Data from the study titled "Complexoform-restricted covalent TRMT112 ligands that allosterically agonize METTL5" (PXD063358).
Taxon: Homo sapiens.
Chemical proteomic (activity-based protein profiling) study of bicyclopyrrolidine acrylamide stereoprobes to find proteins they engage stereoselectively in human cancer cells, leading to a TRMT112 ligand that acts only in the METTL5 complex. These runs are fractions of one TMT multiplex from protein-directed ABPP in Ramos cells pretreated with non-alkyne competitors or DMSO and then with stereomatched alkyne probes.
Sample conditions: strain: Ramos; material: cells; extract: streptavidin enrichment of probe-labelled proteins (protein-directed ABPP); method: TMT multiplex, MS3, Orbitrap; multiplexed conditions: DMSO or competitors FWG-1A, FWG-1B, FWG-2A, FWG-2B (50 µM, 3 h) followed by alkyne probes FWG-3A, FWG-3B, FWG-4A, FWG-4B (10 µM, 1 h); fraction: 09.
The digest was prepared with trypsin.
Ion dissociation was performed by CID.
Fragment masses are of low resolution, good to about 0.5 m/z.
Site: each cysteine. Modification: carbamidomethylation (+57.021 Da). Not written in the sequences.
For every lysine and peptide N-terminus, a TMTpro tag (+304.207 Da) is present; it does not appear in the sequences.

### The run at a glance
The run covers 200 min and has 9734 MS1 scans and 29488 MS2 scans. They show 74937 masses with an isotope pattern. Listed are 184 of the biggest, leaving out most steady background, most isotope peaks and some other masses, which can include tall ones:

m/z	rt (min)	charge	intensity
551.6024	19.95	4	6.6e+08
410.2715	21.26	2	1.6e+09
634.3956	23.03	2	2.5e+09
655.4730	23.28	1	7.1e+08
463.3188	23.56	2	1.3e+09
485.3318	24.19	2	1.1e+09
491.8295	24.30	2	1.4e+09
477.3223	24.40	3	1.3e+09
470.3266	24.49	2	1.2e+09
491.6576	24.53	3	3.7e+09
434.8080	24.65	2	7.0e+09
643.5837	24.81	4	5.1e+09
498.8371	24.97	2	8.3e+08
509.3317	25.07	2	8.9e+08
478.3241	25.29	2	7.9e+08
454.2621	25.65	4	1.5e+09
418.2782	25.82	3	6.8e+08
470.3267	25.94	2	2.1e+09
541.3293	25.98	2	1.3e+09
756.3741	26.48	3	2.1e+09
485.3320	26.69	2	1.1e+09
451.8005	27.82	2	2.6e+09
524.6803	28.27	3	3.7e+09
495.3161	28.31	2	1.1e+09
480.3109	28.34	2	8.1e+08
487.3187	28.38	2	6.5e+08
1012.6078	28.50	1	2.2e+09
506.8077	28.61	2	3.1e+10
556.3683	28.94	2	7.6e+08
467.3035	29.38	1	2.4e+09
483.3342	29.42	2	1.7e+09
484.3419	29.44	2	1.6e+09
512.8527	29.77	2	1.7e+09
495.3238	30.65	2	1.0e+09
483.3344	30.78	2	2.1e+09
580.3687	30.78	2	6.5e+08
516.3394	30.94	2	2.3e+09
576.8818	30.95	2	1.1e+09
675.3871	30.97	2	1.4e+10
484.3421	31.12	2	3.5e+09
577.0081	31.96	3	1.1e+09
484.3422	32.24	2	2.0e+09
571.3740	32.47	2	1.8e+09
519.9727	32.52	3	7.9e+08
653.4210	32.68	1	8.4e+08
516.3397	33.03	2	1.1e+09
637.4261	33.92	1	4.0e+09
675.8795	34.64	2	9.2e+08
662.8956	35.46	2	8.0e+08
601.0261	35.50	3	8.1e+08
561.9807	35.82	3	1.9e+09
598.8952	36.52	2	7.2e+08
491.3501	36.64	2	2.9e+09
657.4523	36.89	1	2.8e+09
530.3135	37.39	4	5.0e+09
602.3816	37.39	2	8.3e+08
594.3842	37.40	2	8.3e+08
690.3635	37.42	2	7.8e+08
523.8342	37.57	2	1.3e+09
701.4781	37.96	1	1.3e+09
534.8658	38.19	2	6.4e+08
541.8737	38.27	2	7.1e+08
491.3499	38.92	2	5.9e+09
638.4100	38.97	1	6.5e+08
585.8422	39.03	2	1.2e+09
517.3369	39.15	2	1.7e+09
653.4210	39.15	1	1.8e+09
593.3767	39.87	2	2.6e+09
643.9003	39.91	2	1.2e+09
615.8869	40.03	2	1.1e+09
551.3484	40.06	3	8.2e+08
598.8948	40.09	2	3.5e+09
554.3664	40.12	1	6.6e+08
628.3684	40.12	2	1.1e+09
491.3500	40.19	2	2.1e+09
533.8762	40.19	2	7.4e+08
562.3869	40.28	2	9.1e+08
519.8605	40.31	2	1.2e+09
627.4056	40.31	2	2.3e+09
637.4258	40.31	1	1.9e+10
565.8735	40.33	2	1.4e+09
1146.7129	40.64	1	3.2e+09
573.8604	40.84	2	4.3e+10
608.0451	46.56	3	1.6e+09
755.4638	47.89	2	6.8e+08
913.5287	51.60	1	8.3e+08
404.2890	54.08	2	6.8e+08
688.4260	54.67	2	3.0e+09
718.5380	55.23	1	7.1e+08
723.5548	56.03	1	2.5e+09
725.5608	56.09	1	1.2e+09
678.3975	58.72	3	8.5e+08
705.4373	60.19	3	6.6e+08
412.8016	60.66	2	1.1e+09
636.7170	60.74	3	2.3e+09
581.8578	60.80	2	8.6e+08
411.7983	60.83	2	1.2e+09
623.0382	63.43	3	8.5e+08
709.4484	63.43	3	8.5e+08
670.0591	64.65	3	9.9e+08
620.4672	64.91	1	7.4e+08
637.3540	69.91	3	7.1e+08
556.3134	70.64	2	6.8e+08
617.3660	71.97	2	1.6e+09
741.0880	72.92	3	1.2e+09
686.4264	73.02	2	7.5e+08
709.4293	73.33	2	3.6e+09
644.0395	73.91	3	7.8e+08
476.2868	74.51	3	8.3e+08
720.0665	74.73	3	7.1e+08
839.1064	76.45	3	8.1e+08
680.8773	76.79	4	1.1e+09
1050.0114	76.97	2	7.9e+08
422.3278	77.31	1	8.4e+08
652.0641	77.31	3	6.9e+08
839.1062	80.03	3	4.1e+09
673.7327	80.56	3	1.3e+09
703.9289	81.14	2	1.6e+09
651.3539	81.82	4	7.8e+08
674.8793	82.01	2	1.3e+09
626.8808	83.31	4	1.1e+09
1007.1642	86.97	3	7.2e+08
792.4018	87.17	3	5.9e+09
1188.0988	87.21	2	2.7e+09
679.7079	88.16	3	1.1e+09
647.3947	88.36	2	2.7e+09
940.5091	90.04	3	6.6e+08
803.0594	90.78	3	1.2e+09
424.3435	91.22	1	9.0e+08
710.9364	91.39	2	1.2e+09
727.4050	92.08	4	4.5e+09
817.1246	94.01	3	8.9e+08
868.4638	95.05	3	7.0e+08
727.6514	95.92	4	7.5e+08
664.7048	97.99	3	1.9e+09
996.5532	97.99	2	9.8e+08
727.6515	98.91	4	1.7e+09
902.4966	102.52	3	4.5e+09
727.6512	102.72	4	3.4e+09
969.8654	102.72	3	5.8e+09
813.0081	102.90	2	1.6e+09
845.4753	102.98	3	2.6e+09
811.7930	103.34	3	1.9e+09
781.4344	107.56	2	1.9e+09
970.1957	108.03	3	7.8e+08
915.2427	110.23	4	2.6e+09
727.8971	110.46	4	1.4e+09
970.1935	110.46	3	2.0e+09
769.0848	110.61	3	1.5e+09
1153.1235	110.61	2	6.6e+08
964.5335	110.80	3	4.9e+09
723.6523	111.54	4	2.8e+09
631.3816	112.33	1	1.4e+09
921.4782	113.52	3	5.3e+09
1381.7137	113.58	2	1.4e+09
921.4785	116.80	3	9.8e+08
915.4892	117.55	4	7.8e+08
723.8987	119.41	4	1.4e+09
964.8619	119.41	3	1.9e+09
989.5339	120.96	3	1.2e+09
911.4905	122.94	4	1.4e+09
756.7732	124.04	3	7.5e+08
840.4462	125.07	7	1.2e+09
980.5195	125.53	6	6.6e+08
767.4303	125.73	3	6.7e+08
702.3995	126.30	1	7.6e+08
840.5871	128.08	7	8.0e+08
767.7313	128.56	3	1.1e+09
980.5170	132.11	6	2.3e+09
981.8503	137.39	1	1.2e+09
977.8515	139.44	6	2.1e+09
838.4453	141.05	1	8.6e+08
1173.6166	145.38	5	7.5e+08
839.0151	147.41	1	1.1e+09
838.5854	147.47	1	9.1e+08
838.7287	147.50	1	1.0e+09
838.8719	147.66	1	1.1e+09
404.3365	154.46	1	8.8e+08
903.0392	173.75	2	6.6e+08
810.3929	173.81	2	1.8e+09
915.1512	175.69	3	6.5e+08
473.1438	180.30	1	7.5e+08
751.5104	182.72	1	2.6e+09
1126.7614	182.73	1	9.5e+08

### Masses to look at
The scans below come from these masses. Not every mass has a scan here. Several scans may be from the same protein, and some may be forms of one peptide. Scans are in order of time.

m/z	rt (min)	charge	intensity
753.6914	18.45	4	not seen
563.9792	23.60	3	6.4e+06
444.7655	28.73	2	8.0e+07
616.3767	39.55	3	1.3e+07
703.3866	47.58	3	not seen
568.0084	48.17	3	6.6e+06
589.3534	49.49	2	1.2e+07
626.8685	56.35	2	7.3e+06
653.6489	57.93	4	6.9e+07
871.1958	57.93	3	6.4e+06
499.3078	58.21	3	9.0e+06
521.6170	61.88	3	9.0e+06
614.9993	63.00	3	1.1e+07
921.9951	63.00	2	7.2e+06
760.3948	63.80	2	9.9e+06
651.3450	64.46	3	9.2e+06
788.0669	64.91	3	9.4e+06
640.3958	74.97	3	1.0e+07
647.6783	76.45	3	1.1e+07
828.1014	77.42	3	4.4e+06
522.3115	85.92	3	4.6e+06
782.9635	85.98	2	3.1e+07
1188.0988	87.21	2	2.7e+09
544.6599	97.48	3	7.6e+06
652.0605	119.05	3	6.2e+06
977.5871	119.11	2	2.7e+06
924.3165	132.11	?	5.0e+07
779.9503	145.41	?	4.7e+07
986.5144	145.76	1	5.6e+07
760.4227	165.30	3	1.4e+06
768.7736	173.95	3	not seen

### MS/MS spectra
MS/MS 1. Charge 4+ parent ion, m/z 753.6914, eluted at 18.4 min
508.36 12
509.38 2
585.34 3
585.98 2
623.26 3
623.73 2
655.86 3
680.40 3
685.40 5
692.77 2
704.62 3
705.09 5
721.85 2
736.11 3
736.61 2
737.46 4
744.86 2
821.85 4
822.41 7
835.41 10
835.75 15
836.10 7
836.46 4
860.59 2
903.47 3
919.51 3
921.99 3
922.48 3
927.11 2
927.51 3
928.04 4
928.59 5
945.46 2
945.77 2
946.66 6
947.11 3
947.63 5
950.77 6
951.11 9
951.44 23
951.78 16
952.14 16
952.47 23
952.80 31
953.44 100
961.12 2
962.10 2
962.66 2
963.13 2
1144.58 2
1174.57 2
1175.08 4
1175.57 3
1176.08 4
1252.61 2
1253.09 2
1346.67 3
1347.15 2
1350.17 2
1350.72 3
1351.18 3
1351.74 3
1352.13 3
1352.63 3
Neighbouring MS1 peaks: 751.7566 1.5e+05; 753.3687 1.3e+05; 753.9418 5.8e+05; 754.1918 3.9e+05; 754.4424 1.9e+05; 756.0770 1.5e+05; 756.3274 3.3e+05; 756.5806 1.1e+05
Candidate: KKAEGGGGGGRPGAPAAGDGK - probable, 90%
Matched peaks: 508.36 = y2, 509.38 = y2 M+1, 623.26 = y3, 680.40 = y4, 737.46 = b1, 821.85 = y17²⁺, 822.41 = y6, 835.75 = b19³⁺, 919.51 = y7, 921.99 = y19²⁺, 1144.58 = y10

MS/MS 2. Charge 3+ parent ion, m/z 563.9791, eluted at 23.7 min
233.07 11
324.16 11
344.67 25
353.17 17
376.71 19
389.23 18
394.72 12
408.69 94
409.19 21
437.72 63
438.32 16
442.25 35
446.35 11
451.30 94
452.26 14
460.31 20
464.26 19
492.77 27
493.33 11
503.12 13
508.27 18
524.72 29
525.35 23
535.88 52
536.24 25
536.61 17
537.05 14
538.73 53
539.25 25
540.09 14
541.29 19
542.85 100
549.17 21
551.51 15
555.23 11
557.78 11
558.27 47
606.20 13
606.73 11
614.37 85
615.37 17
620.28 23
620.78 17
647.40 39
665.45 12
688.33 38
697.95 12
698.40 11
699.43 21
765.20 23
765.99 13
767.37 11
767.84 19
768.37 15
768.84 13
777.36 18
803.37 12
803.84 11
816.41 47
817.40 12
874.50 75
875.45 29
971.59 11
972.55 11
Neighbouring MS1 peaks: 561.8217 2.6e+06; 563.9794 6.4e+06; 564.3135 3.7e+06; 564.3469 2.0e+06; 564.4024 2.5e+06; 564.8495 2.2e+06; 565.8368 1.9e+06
Candidate: HVM[+15.9949]QPYYK - confident, 99%
Matched peaks: 344.67 = b3²⁺, 389.23 = y3²⁺, 408.69 = b4²⁺, 437.72 = y4²⁺, 442.25 = b1, 451.30 = y1, 452.26 = y1 M+1, 538.73 = b6²⁺, 541.29 = b2, 558.27 = precursor-H2O³⁺, 614.37 = y2, 615.37 = y2 M+1, 620.28 = b7²⁺, 688.33 = b3, 777.36 = y3, 816.41 = b4, 817.40 = b4 M+1, 874.50 = y4, 875.45 = y4 M+1

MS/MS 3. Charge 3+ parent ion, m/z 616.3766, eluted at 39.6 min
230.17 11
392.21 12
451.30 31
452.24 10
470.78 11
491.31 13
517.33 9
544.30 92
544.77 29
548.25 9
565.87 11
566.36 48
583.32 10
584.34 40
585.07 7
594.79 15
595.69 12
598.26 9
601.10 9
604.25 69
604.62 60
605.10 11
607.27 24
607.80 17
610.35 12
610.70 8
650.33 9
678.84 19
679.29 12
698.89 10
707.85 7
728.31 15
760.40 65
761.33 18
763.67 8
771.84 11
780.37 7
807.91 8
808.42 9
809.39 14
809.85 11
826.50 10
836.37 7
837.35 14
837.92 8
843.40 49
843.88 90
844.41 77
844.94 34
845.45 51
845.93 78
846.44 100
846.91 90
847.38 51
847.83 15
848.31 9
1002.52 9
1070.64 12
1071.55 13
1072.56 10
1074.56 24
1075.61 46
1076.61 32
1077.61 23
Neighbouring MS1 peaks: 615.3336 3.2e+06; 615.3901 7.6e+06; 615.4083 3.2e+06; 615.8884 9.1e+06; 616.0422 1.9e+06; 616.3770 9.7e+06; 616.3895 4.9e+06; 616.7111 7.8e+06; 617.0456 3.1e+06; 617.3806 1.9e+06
Candidate: SVGPDFGKK - probable, 90%
Matched peaks: 392.21 = b1, 451.30 = y1, 452.24 = y1 M+1, 470.78 = y3²⁺, 491.31 = b2, 544.30 = y4²⁺, 548.25 = b3, 610.70 = precursor-H2O³⁺, 650.33 = y6²⁺, 678.84 = y7²⁺, 698.89 = b8²⁺, 728.31 = y8²⁺, 760.40 = b5, 761.33 = b5 M+1

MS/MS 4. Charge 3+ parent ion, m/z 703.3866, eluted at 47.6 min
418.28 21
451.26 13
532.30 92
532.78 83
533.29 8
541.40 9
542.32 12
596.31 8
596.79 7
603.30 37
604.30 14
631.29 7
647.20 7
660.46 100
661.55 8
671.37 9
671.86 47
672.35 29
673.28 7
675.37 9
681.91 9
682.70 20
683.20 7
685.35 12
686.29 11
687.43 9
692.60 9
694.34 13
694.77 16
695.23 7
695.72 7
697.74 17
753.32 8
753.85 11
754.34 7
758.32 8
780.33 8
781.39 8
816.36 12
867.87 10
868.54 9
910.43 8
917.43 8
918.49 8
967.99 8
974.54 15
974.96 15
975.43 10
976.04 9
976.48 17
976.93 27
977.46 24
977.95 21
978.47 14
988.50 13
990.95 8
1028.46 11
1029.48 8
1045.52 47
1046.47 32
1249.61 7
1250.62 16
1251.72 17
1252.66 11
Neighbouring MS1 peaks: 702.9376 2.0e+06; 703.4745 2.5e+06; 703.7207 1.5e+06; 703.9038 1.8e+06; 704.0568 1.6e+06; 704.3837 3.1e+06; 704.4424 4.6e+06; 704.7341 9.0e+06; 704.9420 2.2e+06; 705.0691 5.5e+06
Candidate: RNFILDQTNVSAAAQR - likely, 75%
Matched peaks: 418.28 = b4²⁺, 532.30 = b6²⁺, 596.31 = b7²⁺, 603.30 = y6, 604.30 = y6 M+1, 647.20 = b8²⁺, 694.34 = a3 or y13²⁺, 697.74 = precursor-H2O³⁺, 753.85 = b10²⁺, 758.32 = y14-H2O²⁺, 816.36 = y8, 867.87 = b13²⁺, 917.43 = y9, 967.99 = b15²⁺, 1045.52 = y10, 1046.47 = y10 M+1

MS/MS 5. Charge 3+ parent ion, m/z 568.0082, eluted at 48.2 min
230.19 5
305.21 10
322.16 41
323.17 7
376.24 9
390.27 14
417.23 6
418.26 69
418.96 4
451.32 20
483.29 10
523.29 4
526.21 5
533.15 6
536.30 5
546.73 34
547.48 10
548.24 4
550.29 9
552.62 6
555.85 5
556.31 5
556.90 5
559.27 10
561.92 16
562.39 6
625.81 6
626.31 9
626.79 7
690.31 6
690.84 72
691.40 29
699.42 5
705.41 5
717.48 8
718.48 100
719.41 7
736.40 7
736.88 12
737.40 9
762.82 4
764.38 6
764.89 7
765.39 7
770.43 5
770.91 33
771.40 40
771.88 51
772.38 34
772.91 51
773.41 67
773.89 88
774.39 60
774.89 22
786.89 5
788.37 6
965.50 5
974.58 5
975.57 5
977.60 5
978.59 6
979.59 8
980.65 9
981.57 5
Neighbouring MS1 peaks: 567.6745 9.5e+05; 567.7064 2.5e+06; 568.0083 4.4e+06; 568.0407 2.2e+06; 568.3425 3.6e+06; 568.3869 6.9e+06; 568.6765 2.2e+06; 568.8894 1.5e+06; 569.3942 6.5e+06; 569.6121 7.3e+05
Candidate: KSLNSIEFR - probable, 95%
Matched peaks: 305.21 = y2-NH3, 322.16 = y2, 451.32 = y3, 483.29 = y8²⁺, 626.31 = b6²⁺, 690.84 = b7²⁺, 737.40 = b1, 765.39 = y6, 965.50 = y8

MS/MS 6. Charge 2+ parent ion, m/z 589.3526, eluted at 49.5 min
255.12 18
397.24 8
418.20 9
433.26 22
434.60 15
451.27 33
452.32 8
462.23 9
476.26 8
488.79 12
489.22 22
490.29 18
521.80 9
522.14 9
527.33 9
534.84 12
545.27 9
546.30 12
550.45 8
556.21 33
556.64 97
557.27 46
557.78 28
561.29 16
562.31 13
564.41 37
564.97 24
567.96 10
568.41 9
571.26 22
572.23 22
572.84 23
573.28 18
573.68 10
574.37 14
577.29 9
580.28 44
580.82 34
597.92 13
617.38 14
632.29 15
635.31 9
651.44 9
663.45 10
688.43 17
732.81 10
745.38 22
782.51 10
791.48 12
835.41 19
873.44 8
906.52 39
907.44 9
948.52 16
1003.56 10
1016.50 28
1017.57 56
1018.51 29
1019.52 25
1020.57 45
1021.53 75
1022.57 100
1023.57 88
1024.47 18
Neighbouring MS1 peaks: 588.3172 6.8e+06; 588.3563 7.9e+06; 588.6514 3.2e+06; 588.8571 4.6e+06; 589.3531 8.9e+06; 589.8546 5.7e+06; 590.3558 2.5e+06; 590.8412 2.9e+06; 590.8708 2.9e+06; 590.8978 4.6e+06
Candidate: QLAAFAPR - confident, 99%
Matched peaks: 255.12 = y2-NH3, 433.26 = b1, 546.30 = b2, 561.29 = y5, 580.28 = precursor-H2O²⁺, 617.38 = b3, 632.29 = y6, 688.43 = b4, 745.38 = y7, 835.41 = b5, 906.52 = b6, 907.44 = b6 M+1, 1003.56 = b7

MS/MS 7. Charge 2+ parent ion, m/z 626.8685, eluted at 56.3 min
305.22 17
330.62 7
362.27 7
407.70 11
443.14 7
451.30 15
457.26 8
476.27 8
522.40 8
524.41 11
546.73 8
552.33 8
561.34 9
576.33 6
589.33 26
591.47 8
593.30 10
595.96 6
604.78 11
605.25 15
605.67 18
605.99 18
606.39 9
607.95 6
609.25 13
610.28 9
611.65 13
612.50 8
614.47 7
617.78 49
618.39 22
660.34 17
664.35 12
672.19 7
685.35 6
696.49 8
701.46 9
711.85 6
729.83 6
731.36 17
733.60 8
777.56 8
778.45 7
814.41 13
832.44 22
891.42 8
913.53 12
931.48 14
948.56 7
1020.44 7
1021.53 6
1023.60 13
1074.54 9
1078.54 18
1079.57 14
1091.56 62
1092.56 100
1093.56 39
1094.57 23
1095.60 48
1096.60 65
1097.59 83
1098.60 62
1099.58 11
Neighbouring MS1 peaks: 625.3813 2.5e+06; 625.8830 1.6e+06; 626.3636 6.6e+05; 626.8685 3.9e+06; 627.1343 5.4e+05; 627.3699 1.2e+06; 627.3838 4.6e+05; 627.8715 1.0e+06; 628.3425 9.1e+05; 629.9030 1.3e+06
Candidate: GNIAATVFR - confident, 99%
Matched peaks: 362.27 = b1, 476.27 = b2, 561.34 = a3, 576.33 = y5-NH3, 589.33 = b3, 593.30 = y5, 617.78 = precursor-H2O²⁺, 660.34 = b4, 664.35 = y6, 731.36 = b5, 814.41 = b6-H2O, 832.44 = b6, 891.42 = y8, 913.53 = b7-H2O, 931.48 = b7, 1078.54 = b8, 1079.57 = b8 M+1

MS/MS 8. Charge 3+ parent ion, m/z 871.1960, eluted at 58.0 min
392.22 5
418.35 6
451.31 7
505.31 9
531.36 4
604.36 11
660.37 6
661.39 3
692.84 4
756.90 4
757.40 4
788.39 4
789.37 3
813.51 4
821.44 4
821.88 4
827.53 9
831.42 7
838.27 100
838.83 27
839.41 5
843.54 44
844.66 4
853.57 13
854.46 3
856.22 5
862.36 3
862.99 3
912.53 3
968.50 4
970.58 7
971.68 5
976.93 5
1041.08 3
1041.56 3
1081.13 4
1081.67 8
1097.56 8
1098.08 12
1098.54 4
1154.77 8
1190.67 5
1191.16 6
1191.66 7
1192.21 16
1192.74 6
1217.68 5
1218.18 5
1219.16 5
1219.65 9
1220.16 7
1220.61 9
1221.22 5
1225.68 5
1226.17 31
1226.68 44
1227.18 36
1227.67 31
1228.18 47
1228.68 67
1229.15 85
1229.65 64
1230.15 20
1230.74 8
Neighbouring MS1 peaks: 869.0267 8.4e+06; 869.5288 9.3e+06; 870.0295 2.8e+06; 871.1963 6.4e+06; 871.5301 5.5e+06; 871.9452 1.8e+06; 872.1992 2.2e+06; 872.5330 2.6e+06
Candidate: LLEQYKEESKK - probable, 90%
Matched peaks: 418.35 = b1, 451.31 = y1, 531.36 = b2, 660.37 = b3, 661.39 = b3 M+1, 788.39 = b4, 821.44 = b8²⁺, 912.53 = y7²⁺, 970.58 = y3, 971.68 = y3 M+1, 1041.08 = y9²⁺, 1081.13 = b10²⁺, 1098.08 = y10²⁺, 1228.68 = y5

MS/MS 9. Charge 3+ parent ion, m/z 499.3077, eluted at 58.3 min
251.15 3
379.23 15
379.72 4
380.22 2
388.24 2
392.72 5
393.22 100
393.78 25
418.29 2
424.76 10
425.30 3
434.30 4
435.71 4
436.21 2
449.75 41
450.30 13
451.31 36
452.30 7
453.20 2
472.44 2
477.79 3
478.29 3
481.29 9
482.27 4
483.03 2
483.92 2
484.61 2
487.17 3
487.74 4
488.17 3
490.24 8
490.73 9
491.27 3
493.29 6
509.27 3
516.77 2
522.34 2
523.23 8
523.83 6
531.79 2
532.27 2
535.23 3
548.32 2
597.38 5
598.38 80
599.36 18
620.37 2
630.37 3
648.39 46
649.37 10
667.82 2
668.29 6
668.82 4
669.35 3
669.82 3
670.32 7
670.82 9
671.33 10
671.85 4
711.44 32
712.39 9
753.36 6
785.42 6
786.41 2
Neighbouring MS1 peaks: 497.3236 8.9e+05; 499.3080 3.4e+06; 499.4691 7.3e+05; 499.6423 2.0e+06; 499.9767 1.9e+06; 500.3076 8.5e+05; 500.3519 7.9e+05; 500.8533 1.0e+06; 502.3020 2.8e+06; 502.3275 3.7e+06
Candidate: ETLHLFK - confident, 99%
Matched peaks: 393.22 = b4²⁺, 424.76 = y4²⁺, 449.75 = b5²⁺, 451.31 = y1, 452.30 = y1 M+1, 481.29 = y5²⁺, 531.79 = y6²⁺, 535.23 = b2, 598.38 = y2, 599.36 = y2 M+1, 620.37 = a3, 630.37 = b3-H2O, 648.39 = b3, 649.37 = b3 M+1, 711.44 = y3, 712.39 = y3 M+1, 785.42 = b4, 786.41 = b4 M+1

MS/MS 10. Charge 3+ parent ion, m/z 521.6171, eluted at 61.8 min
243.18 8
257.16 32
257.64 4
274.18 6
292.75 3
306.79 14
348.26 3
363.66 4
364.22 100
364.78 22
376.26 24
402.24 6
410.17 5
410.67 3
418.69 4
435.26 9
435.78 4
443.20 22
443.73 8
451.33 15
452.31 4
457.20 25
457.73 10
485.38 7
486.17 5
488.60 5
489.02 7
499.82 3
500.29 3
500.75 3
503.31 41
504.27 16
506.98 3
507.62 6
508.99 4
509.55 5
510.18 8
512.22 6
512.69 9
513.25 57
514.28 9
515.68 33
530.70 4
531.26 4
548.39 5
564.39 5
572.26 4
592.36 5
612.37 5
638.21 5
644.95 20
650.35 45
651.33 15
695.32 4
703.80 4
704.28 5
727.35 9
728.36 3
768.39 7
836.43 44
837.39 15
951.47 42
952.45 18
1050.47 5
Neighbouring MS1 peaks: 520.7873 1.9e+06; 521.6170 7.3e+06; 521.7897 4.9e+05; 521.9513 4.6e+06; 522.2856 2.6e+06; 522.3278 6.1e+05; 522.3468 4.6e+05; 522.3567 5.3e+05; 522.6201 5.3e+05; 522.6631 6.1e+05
Candidate: AHVDWFTNIR - confident, 99%
Matched peaks: 257.16 = b2²⁺, 306.79 = b3²⁺, 348.26 = a1, 364.22 = b4²⁺, 376.26 = b1, 402.24 = y3, 418.69 = y6²⁺, 457.20 = b5²⁺, 503.31 = y4, 504.27 = y4 M+1, 513.25 = b2, 514.28 = b2 M+1, 515.68 = precursor-H2O³⁺, 612.37 = b3, 650.35 = y5, 651.33 = y5 M+1, 727.35 = b4, 728.36 = b4 M+1, 836.43 = y6, 837.39 = y6 M+1, 951.47 = y7, 952.45 = y7 M+1, 1050.47 = y8

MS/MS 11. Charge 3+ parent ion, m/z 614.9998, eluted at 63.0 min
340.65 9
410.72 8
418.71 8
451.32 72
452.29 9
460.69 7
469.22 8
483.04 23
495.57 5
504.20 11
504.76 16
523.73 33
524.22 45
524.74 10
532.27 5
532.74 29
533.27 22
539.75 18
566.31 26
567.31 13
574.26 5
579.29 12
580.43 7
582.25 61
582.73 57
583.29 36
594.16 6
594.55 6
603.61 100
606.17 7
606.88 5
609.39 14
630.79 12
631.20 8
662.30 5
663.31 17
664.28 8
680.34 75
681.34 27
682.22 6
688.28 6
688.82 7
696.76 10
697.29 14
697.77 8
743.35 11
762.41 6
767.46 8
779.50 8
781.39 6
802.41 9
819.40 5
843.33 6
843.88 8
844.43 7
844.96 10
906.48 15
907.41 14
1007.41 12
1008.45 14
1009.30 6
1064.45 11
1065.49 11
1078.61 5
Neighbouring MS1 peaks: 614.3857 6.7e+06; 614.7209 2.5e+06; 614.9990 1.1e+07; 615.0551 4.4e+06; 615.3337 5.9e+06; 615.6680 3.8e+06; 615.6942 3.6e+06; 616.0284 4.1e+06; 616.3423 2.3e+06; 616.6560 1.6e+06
Candidate: AGFYYTGVNDK - confident, 99%
Matched peaks: 340.65 = y3²⁺, 418.71 = y5²⁺, 451.32 = y1, 452.29 = y1 M+1, 469.22 = y6²⁺, 504.20 = b6²⁺, 523.73 = b7-H2O²⁺, 532.74 = b7²⁺, 566.31 = y2, 567.31 = y2 M+1, 582.25 = b8²⁺, 662.30 = y3-H2O, 663.31 = y3-NH3, 664.28 = y3-NH3 M+1, 680.34 = y3, 681.34 = y3 M+1, 696.76 = b10²⁺ or y9-H2O²⁺, 743.35 = b4, 762.41 = y4-NH3, 779.50 = y4, 819.40 = y5-NH3, 906.48 = b5, 1007.41 = b6, 1064.45 = b7

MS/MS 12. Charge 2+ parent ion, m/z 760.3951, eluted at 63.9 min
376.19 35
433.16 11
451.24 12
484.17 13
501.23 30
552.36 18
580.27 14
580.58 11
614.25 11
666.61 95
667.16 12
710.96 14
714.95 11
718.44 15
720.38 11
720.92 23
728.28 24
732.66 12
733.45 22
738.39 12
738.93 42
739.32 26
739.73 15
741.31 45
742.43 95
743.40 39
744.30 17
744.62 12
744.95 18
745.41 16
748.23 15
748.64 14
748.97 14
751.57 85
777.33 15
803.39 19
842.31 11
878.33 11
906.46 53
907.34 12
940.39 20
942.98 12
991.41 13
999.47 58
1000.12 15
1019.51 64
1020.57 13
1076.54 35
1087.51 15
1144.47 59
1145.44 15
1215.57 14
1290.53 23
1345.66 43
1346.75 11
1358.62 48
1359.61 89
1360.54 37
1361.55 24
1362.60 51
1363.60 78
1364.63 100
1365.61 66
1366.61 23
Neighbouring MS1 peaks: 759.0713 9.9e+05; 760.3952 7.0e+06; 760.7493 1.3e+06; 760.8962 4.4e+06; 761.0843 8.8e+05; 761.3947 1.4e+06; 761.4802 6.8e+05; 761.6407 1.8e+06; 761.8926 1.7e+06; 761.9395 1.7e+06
Candidate: AGFYYIGPGDR - confident, 99%
Matched peaks: 376.19 = b1, 433.16 = b2, 484.17 = y5-NH3, 501.23 = y5, 552.36 = a3, 580.27 = b3, 614.25 = y6, 751.57 = precursor-H2O²⁺, 777.33 = y7, 906.46 = b5, 907.34 = b5 M+1, 940.39 = y8, 1019.51 = b6, 1020.57 = b6 M+1, 1076.54 = b7, 1087.51 = y9, 1144.47 = y10, 1145.44 = y10 M+1, 1345.66 = b10, 1346.75 = b10 M+1

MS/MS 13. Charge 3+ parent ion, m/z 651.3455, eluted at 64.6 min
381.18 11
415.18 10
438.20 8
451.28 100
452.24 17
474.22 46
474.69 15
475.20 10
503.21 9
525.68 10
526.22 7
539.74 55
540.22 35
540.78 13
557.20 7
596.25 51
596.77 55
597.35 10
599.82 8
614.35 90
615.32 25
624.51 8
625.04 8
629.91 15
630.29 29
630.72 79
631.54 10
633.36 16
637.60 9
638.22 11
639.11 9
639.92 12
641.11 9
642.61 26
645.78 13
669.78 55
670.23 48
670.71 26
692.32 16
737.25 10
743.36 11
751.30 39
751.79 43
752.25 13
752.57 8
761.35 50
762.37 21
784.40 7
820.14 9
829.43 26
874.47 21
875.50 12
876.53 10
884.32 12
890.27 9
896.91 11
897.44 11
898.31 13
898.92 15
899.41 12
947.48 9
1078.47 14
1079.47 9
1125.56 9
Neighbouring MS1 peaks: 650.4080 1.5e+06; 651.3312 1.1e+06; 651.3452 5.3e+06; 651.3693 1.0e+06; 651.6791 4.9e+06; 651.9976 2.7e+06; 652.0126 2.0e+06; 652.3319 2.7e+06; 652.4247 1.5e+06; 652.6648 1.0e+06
Candidate: HDVGAYMLM[+15.9949]YK - confident, 99%
Matched peaks: 451.28 = y1, 452.24 = y1 M+1, 474.22 = b6²⁺, 503.21 = y5²⁺, 539.74 = b7²⁺, 557.20 = b2, 596.77 = b8²⁺, 614.35 = y2, 615.32 = y2 M+1, 669.78 = b9²⁺, 743.36 = y3-H2O, 751.79 = b10²⁺, 761.35 = y3, 762.37 = y3 M+1, 784.40 = b5, 874.47 = y4, 875.50 = y4 M+1, 947.48 = b6, 1078.47 = b7, 1079.47 = b7 M+1

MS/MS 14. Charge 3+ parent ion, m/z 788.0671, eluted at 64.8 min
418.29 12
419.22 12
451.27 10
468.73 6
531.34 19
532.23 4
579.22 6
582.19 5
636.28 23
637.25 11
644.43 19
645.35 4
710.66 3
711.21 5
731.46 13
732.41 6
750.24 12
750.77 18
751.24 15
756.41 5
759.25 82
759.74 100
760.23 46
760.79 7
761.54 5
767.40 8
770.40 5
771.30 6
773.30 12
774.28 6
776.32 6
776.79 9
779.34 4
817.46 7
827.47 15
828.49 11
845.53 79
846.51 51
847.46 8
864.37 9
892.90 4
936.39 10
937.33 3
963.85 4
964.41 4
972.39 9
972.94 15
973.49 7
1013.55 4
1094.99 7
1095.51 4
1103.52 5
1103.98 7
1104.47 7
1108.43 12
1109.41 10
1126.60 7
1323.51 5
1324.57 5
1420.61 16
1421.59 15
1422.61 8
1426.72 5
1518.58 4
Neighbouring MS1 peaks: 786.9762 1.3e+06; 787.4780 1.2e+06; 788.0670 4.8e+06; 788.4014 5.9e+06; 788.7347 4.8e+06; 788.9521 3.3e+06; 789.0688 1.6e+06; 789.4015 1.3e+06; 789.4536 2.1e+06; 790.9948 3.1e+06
Candidate: IILSNPPSQGDYHGCPFR - confident, 99%
Matched peaks: 418.29 = b1, 419.22 = y3, 531.34 = b2, 532.23 = b2 M+1, 579.22 = y4, 636.28 = y5, 637.25 = y5 M+1, 644.43 = b3, 645.35 = b3 M+1, 731.46 = b4, 732.41 = b4 M+1, 750.77 = y13-NH3²⁺ or y13-H2O²⁺, 759.74 = y13²⁺, 773.30 = y6, 774.28 = y6 M+1, 827.47 = b5-H2O, 845.53 = b5, 846.51 = b5 M+1, 864.37 = b13²⁺, 936.39 = y7, 937.33 = y7 M+1, 972.39 = b15²⁺, 1108.43 = y9, 1109.41 = y9 M+1, 1126.60 = b8, 1323.51 = y11, 1420.61 = y12, 1421.59 = y12 M+1, 1426.72 = b11

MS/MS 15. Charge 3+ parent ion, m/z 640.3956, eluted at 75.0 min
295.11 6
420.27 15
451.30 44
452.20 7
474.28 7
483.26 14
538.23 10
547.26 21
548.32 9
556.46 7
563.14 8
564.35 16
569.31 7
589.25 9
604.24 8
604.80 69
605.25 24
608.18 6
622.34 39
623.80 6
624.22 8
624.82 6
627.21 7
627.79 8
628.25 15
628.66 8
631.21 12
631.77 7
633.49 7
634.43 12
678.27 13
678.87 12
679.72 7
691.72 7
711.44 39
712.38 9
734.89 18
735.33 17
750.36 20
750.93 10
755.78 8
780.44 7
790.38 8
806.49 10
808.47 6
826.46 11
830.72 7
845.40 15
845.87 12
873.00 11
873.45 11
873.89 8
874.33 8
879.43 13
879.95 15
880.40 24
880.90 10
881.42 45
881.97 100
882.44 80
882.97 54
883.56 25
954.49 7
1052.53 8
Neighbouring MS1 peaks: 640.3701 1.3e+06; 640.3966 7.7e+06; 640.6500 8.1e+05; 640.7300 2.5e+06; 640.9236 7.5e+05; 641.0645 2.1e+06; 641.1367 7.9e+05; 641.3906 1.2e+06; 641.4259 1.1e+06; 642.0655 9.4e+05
Candidate: DKIQDFLK - confident, 99%
Matched peaks: 420.27 = b1, 451.30 = y1, 452.20 = y1 M+1, 483.26 = b3²⁺, 547.26 = b4²⁺ or y2-NH3, 564.35 = y2, 604.80 = b5²⁺, 634.43 = precursor-H2O³⁺, 678.27 = b6²⁺, 711.44 = y3, 712.38 = y3 M+1, 734.89 = b7²⁺, 750.36 = y7²⁺, 808.47 = y4-H2O, 826.46 = y4, 954.49 = y5

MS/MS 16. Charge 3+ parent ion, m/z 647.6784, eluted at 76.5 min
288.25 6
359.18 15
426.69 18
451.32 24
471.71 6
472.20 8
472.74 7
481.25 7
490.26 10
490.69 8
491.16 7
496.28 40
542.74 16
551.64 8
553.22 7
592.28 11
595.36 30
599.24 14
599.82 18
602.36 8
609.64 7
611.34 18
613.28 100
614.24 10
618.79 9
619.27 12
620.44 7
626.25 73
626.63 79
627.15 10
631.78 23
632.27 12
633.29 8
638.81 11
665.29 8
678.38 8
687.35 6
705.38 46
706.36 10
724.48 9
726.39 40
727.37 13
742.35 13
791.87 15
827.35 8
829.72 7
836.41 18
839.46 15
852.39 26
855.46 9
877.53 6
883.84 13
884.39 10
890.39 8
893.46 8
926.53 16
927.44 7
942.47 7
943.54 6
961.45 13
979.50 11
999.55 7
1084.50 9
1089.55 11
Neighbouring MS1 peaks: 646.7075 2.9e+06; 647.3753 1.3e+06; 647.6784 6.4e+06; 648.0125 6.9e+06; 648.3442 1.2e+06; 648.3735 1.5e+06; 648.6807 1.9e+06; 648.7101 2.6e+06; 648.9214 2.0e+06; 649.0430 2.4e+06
Candidate: ETGLM[+15.9949]YSIMVHALR - likely, 80% / ETGLMYSIM[+15.9949]VHALR - unlikely, 20%
Matched peaks (top candidate): 288.25 = y2, 359.18 = y3, 496.28 = y4, 542.74 = b7-H2O²⁺, 592.28 = b3, 595.36 = y5, 619.27 = y10²⁺, 687.35 = b4-H2O, 705.38 = b4, 706.36 = b4 M+1, 726.39 = y6, 727.37 = y6 M+1, 791.87 = b11²⁺, 827.35 = b12²⁺, 839.46 = y7, 852.39 = b5, 883.84 = b13²⁺, 926.53 = y8, 927.44 = y8 M+1, 1084.50 = b7-H2O, 1089.55 = y9

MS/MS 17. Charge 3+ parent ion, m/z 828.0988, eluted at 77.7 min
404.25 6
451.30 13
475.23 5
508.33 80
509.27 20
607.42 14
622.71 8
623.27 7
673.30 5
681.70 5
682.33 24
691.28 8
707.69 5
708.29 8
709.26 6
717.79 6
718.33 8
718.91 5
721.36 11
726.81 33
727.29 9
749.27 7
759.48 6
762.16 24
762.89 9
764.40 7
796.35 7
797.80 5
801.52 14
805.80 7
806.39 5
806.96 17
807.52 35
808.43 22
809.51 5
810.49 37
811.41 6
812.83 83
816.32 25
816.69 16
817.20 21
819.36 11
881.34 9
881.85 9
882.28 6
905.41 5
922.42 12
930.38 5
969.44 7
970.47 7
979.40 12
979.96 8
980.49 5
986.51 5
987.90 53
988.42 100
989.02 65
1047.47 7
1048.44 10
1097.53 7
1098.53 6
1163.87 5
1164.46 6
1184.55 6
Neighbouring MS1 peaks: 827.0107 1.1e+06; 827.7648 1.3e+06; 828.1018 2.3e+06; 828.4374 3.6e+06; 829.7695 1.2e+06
Candidate: VAFAEFQM[+15.9949]TSQNSNVGK - probable, 90%
Matched peaks: 404.25 = b1, 451.30 = y1, 475.23 = b2, 508.33 = y2, 509.27 = y2 M+1, 607.42 = y3, 673.30 = b9²⁺, 721.36 = y4, 808.43 = y5, 809.51 = y5 M+1, 881.34 = b13²⁺, 922.42 = y6, 969.44 = b6, 988.42 = b15²⁺, 1097.53 = b7

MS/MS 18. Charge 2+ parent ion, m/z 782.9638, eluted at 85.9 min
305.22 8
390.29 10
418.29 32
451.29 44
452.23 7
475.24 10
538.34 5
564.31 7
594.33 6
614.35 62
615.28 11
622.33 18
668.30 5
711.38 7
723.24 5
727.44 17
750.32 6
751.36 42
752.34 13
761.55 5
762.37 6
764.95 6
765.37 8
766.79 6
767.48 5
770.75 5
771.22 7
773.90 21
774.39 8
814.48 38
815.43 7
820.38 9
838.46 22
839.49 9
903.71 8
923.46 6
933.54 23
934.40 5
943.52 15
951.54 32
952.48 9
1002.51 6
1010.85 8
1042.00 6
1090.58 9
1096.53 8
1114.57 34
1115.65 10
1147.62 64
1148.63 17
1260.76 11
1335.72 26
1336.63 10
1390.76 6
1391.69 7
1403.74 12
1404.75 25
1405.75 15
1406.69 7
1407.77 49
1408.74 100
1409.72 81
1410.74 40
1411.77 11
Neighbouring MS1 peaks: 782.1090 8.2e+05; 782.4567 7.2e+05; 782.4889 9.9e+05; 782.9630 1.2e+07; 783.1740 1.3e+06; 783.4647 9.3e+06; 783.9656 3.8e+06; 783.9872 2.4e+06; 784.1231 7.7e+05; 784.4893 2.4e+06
Candidate: LGFESIYK - confident, 99%
Matched peaks: 390.29 = a1, 418.29 = b1, 451.29 = y1, 452.23 = y1 M+1, 475.24 = b2, 594.33 = a3, 614.35 = y2, 615.28 = y2 M+1, 622.33 = b3, 727.44 = y3, 751.36 = b4, 752.34 = b4 M+1, 773.90 = precursor-H2O²⁺, 814.48 = y4, 815.43 = y4 M+1, 820.38 = b5-H2O, 838.46 = b5, 839.49 = b5 M+1, 923.46 = a6, 933.54 = b6-H2O, 934.40 = b6-H2O M+1, 943.52 = y5, 951.54 = b6, 952.48 = b6 M+1, 1090.58 = y6, 1096.53 = b7-H2O, 1114.57 = b7, 1115.65 = b7 M+1, 1147.62 = y7, 1148.63 = y7 M+1

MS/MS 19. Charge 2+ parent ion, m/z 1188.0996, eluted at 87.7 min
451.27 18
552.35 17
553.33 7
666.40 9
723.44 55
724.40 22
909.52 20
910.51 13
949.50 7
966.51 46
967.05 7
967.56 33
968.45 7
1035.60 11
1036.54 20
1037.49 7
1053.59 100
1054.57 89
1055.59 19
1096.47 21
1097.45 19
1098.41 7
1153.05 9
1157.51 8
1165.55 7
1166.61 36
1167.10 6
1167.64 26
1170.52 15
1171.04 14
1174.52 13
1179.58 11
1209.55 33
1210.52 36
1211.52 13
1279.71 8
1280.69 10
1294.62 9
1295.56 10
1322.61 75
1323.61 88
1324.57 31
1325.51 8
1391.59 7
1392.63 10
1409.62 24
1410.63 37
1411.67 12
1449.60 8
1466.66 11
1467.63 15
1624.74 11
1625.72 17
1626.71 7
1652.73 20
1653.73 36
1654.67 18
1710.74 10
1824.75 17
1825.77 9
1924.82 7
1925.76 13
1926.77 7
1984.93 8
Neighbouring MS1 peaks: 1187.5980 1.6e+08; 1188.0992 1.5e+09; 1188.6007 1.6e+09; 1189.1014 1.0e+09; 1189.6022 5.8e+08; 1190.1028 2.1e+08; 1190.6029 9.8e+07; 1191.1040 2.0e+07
Candidate: not identified

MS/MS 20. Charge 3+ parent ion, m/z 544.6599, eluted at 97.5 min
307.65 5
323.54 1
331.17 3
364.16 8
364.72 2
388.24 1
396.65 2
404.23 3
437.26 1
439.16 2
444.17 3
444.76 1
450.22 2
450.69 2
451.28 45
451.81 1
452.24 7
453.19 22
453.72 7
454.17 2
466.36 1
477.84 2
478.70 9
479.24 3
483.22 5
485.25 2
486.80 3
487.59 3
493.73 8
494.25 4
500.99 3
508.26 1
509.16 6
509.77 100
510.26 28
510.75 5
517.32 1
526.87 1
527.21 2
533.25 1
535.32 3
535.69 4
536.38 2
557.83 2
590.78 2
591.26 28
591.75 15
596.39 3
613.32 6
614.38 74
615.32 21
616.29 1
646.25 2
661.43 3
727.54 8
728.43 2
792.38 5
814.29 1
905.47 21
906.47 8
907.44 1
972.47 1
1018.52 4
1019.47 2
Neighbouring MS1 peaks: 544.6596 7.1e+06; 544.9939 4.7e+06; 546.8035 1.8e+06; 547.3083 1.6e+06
Candidate: VCLDIIYK - confident, 99%
Matched peaks: 307.65 = y2²⁺, 364.16 = y3²⁺, 396.65 = b4²⁺, 404.23 = b1, 451.28 = y1, 453.19 = b5²⁺, 478.70 = y5²⁺, 509.77 = b6²⁺, 591.26 = b7²⁺, 596.39 = y2-H2O, 614.38 = y2, 615.32 = y2 M+1, 727.54 = y3, 728.43 = y3 M+1, 792.38 = b4, 905.47 = b5, 906.47 = b5 M+1, 1018.52 = b6, 1019.47 = b6 M+1

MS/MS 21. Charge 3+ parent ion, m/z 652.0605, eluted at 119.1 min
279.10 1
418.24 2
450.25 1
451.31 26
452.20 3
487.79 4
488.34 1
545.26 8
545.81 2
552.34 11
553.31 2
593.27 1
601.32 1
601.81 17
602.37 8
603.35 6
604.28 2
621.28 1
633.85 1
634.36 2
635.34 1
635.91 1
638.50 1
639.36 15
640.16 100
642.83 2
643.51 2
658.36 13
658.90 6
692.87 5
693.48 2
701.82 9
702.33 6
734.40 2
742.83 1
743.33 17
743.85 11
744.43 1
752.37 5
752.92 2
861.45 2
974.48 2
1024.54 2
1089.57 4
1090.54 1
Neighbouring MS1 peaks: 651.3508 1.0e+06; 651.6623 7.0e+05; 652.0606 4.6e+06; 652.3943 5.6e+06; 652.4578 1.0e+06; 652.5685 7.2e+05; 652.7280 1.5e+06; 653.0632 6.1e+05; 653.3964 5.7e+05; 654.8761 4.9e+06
Candidate: ISLDQIDLLSTK - confident, 99%
Matched peaks: 418.24 = b1, 451.31 = y1, 452.20 = y1 M+1, 487.79 = b6²⁺, 545.26 = b7²⁺, 552.34 = y2, 553.31 = y2 M+1, 601.81 = b8²⁺, 639.36 = y3, 658.36 = b9²⁺, 692.87 = b10-H2O²⁺, 701.82 = b10²⁺, 743.33 = b11-H2O²⁺, 861.45 = b5, 1089.57 = b7, 1090.54 = b7 M+1

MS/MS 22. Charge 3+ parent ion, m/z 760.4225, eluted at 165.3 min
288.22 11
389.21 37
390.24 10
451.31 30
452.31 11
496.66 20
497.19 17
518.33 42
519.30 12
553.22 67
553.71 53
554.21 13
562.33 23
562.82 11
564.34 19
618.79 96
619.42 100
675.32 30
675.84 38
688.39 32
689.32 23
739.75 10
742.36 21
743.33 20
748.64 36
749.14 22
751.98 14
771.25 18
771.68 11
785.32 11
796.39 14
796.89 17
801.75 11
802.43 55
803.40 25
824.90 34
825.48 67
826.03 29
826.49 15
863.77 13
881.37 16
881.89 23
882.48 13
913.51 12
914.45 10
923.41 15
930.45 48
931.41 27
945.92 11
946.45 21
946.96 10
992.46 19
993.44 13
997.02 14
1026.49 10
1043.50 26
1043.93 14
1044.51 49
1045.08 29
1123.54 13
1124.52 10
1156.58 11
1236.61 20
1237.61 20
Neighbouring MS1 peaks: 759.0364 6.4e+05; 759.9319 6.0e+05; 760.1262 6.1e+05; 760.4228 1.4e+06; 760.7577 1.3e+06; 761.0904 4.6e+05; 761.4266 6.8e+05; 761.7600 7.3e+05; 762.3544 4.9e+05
Candidate: FDDAGLSLILQNGLETLR - confident, 99%
Matched peaks: 288.22 = y2, 389.21 = y3, 390.24 = y3 M+1, 518.33 = y4, 519.30 = y4 M+1, 618.79 = b9²⁺, 675.84 = b10²⁺, 688.39 = y6, 796.89 = b12²⁺, 802.43 = y7, 803.40 = y7 M+1, 824.90 = b13²⁺, 881.37 = b14²⁺, 923.41 = b6, 930.45 = y8, 931.41 = y8 M+1, 946.45 = b15²⁺, 992.46 = b7-H2O, 993.44 = b7-H2O M+1, 997.02 = b16²⁺, 1026.49 = y9-NH3, 1043.50 = y9, 1123.54 = b8, 1124.52 = b8 M+1, 1156.58 = y10, 1236.61 = b9, 1237.61 = b9 M+1

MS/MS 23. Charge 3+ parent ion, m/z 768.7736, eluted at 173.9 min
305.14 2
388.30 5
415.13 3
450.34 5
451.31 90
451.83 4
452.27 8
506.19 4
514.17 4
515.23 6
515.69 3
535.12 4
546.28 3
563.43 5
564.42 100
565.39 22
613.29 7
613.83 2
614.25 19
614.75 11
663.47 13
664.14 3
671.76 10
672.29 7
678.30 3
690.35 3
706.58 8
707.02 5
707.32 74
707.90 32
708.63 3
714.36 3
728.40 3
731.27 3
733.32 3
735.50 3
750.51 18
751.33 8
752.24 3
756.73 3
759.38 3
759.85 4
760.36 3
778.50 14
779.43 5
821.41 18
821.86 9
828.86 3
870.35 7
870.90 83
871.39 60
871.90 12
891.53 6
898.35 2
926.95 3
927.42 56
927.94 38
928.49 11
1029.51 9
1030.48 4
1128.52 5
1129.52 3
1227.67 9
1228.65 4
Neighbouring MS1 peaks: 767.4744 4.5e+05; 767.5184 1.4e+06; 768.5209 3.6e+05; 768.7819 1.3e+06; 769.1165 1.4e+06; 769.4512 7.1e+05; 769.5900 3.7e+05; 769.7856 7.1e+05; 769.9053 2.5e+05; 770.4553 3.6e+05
Candidate: EFFSTIVVDAIDVLK - probable, 90%
Matched peaks: 451.31 = y1, 564.42 = y2, 565.39 = y2 M+1, 614.25 = b8²⁺, 663.47 = y3, 671.76 = b9²⁺, 707.32 = b10²⁺, 728.40 = b3, 778.50 = y4, 779.43 = y4 M+1, 821.41 = b12²⁺, 870.90 = b13²⁺, 891.53 = y5, 927.42 = b14²⁺, 1029.51 = b6, 1030.48 = b6 M+1, 1227.67 = b8, 1228.65 = b8 M+1

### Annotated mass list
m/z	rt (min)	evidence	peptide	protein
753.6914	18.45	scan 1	KKAEGGGGGGRPGAPAAGDGK	HNRNPU
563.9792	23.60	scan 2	HVM[+15.9949]QPYYK	PRKDC
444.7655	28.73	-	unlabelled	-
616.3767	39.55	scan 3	SVGPDFGKK	PRKDC
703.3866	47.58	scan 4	RNFILDQTNVSAAAQR (uncertain)	HNRNPU, if the peptide is right
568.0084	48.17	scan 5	KSLNSIEFR	PRKDC
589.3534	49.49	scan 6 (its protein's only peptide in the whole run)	QLAAFAPR	TMEM201 (rests on one peptide)
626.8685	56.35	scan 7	GNIAATVFR	BIRC3
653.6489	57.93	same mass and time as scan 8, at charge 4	LLEQYKEESKK	HNRNPU
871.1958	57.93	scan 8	LLEQYKEESKK	HNRNPU
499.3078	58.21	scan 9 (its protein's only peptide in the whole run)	ETLHLFK	STIL (rests on one peptide)
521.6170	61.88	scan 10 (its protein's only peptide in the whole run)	AHVDWFTNIR	ATP23 (rests on one peptide)
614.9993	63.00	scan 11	AGFYYTGVNDK	BIRC3 (or a close relative)
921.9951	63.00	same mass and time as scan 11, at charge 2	AGFYYTGVNDK	BIRC3 (or a close relative)
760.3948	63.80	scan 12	AGFYYIGPGDR	BIRC3 (or a close relative)
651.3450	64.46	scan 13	HDVGAYMLM[+15.9949]YK	PRKDC
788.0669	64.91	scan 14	IILSNPPSQGDYHGCPFR	PRIM2
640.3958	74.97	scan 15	DKIQDFLK	PRIM2
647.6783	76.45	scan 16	ETGLM[+15.9949]YSIMVHALR (site uncertain)	PRKDC
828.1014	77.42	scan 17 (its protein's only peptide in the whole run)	VAFAEFQM[+15.9949]TSQNSNVGK	EDRF1 (rests on one peptide)
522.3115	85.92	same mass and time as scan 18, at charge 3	LGFESIYK	PRIM2
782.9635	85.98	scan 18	LGFESIYK	PRIM2
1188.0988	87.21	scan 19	unlabelled	-
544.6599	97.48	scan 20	VCLDIIYK	PRKDC
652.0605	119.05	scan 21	ISLDQIDLLSTK	PRIM2
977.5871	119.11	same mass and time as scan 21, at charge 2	ISLDQIDLLSTK	PRIM2
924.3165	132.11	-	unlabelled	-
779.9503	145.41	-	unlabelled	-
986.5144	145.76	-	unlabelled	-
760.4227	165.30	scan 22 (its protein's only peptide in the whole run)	FDDAGLSLILQNGLETLR	KLHL6 (rests on one peptide)
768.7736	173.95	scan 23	EFFSTIVVDAIDVLK	PRKDC

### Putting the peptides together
- Scans 1 and 8: 2 peptides of Heterogeneous nuclear ribonucleoprotein U (HNRNPU, Q00839). These scans cover residues 214-234 and 665-675 of its 825 residues. Scan 4 may belong here too.
- Scans 2, 3, 5, 13, 16, 20 and 23: 7 peptides of DNA-dependent protein kinase catalytic subunit (PRKDC, P78527). These scans cover residues 71-79, 783-790, 1838-1852, 2434-2441, 2695-2703, 3850-3860 and 3976-3989 of its 4128 residues.
- Scans 7, 11 and 12: 3 peptides of Baculoviral IAP repeat-containing protein 3 (BIRC3, Q13489). These scans cover residues 53-63, 192-202 and 503-511 of its 604 residues. 2 of the peptides could also come from a close relative.
- Scans 14, 15, 18 and 21: 4 peptides of DNA primase large subunit (PRIM2, P49643). These scans cover residues 138-145, 178-185, 271-282 and 370-387 of its 509 residues.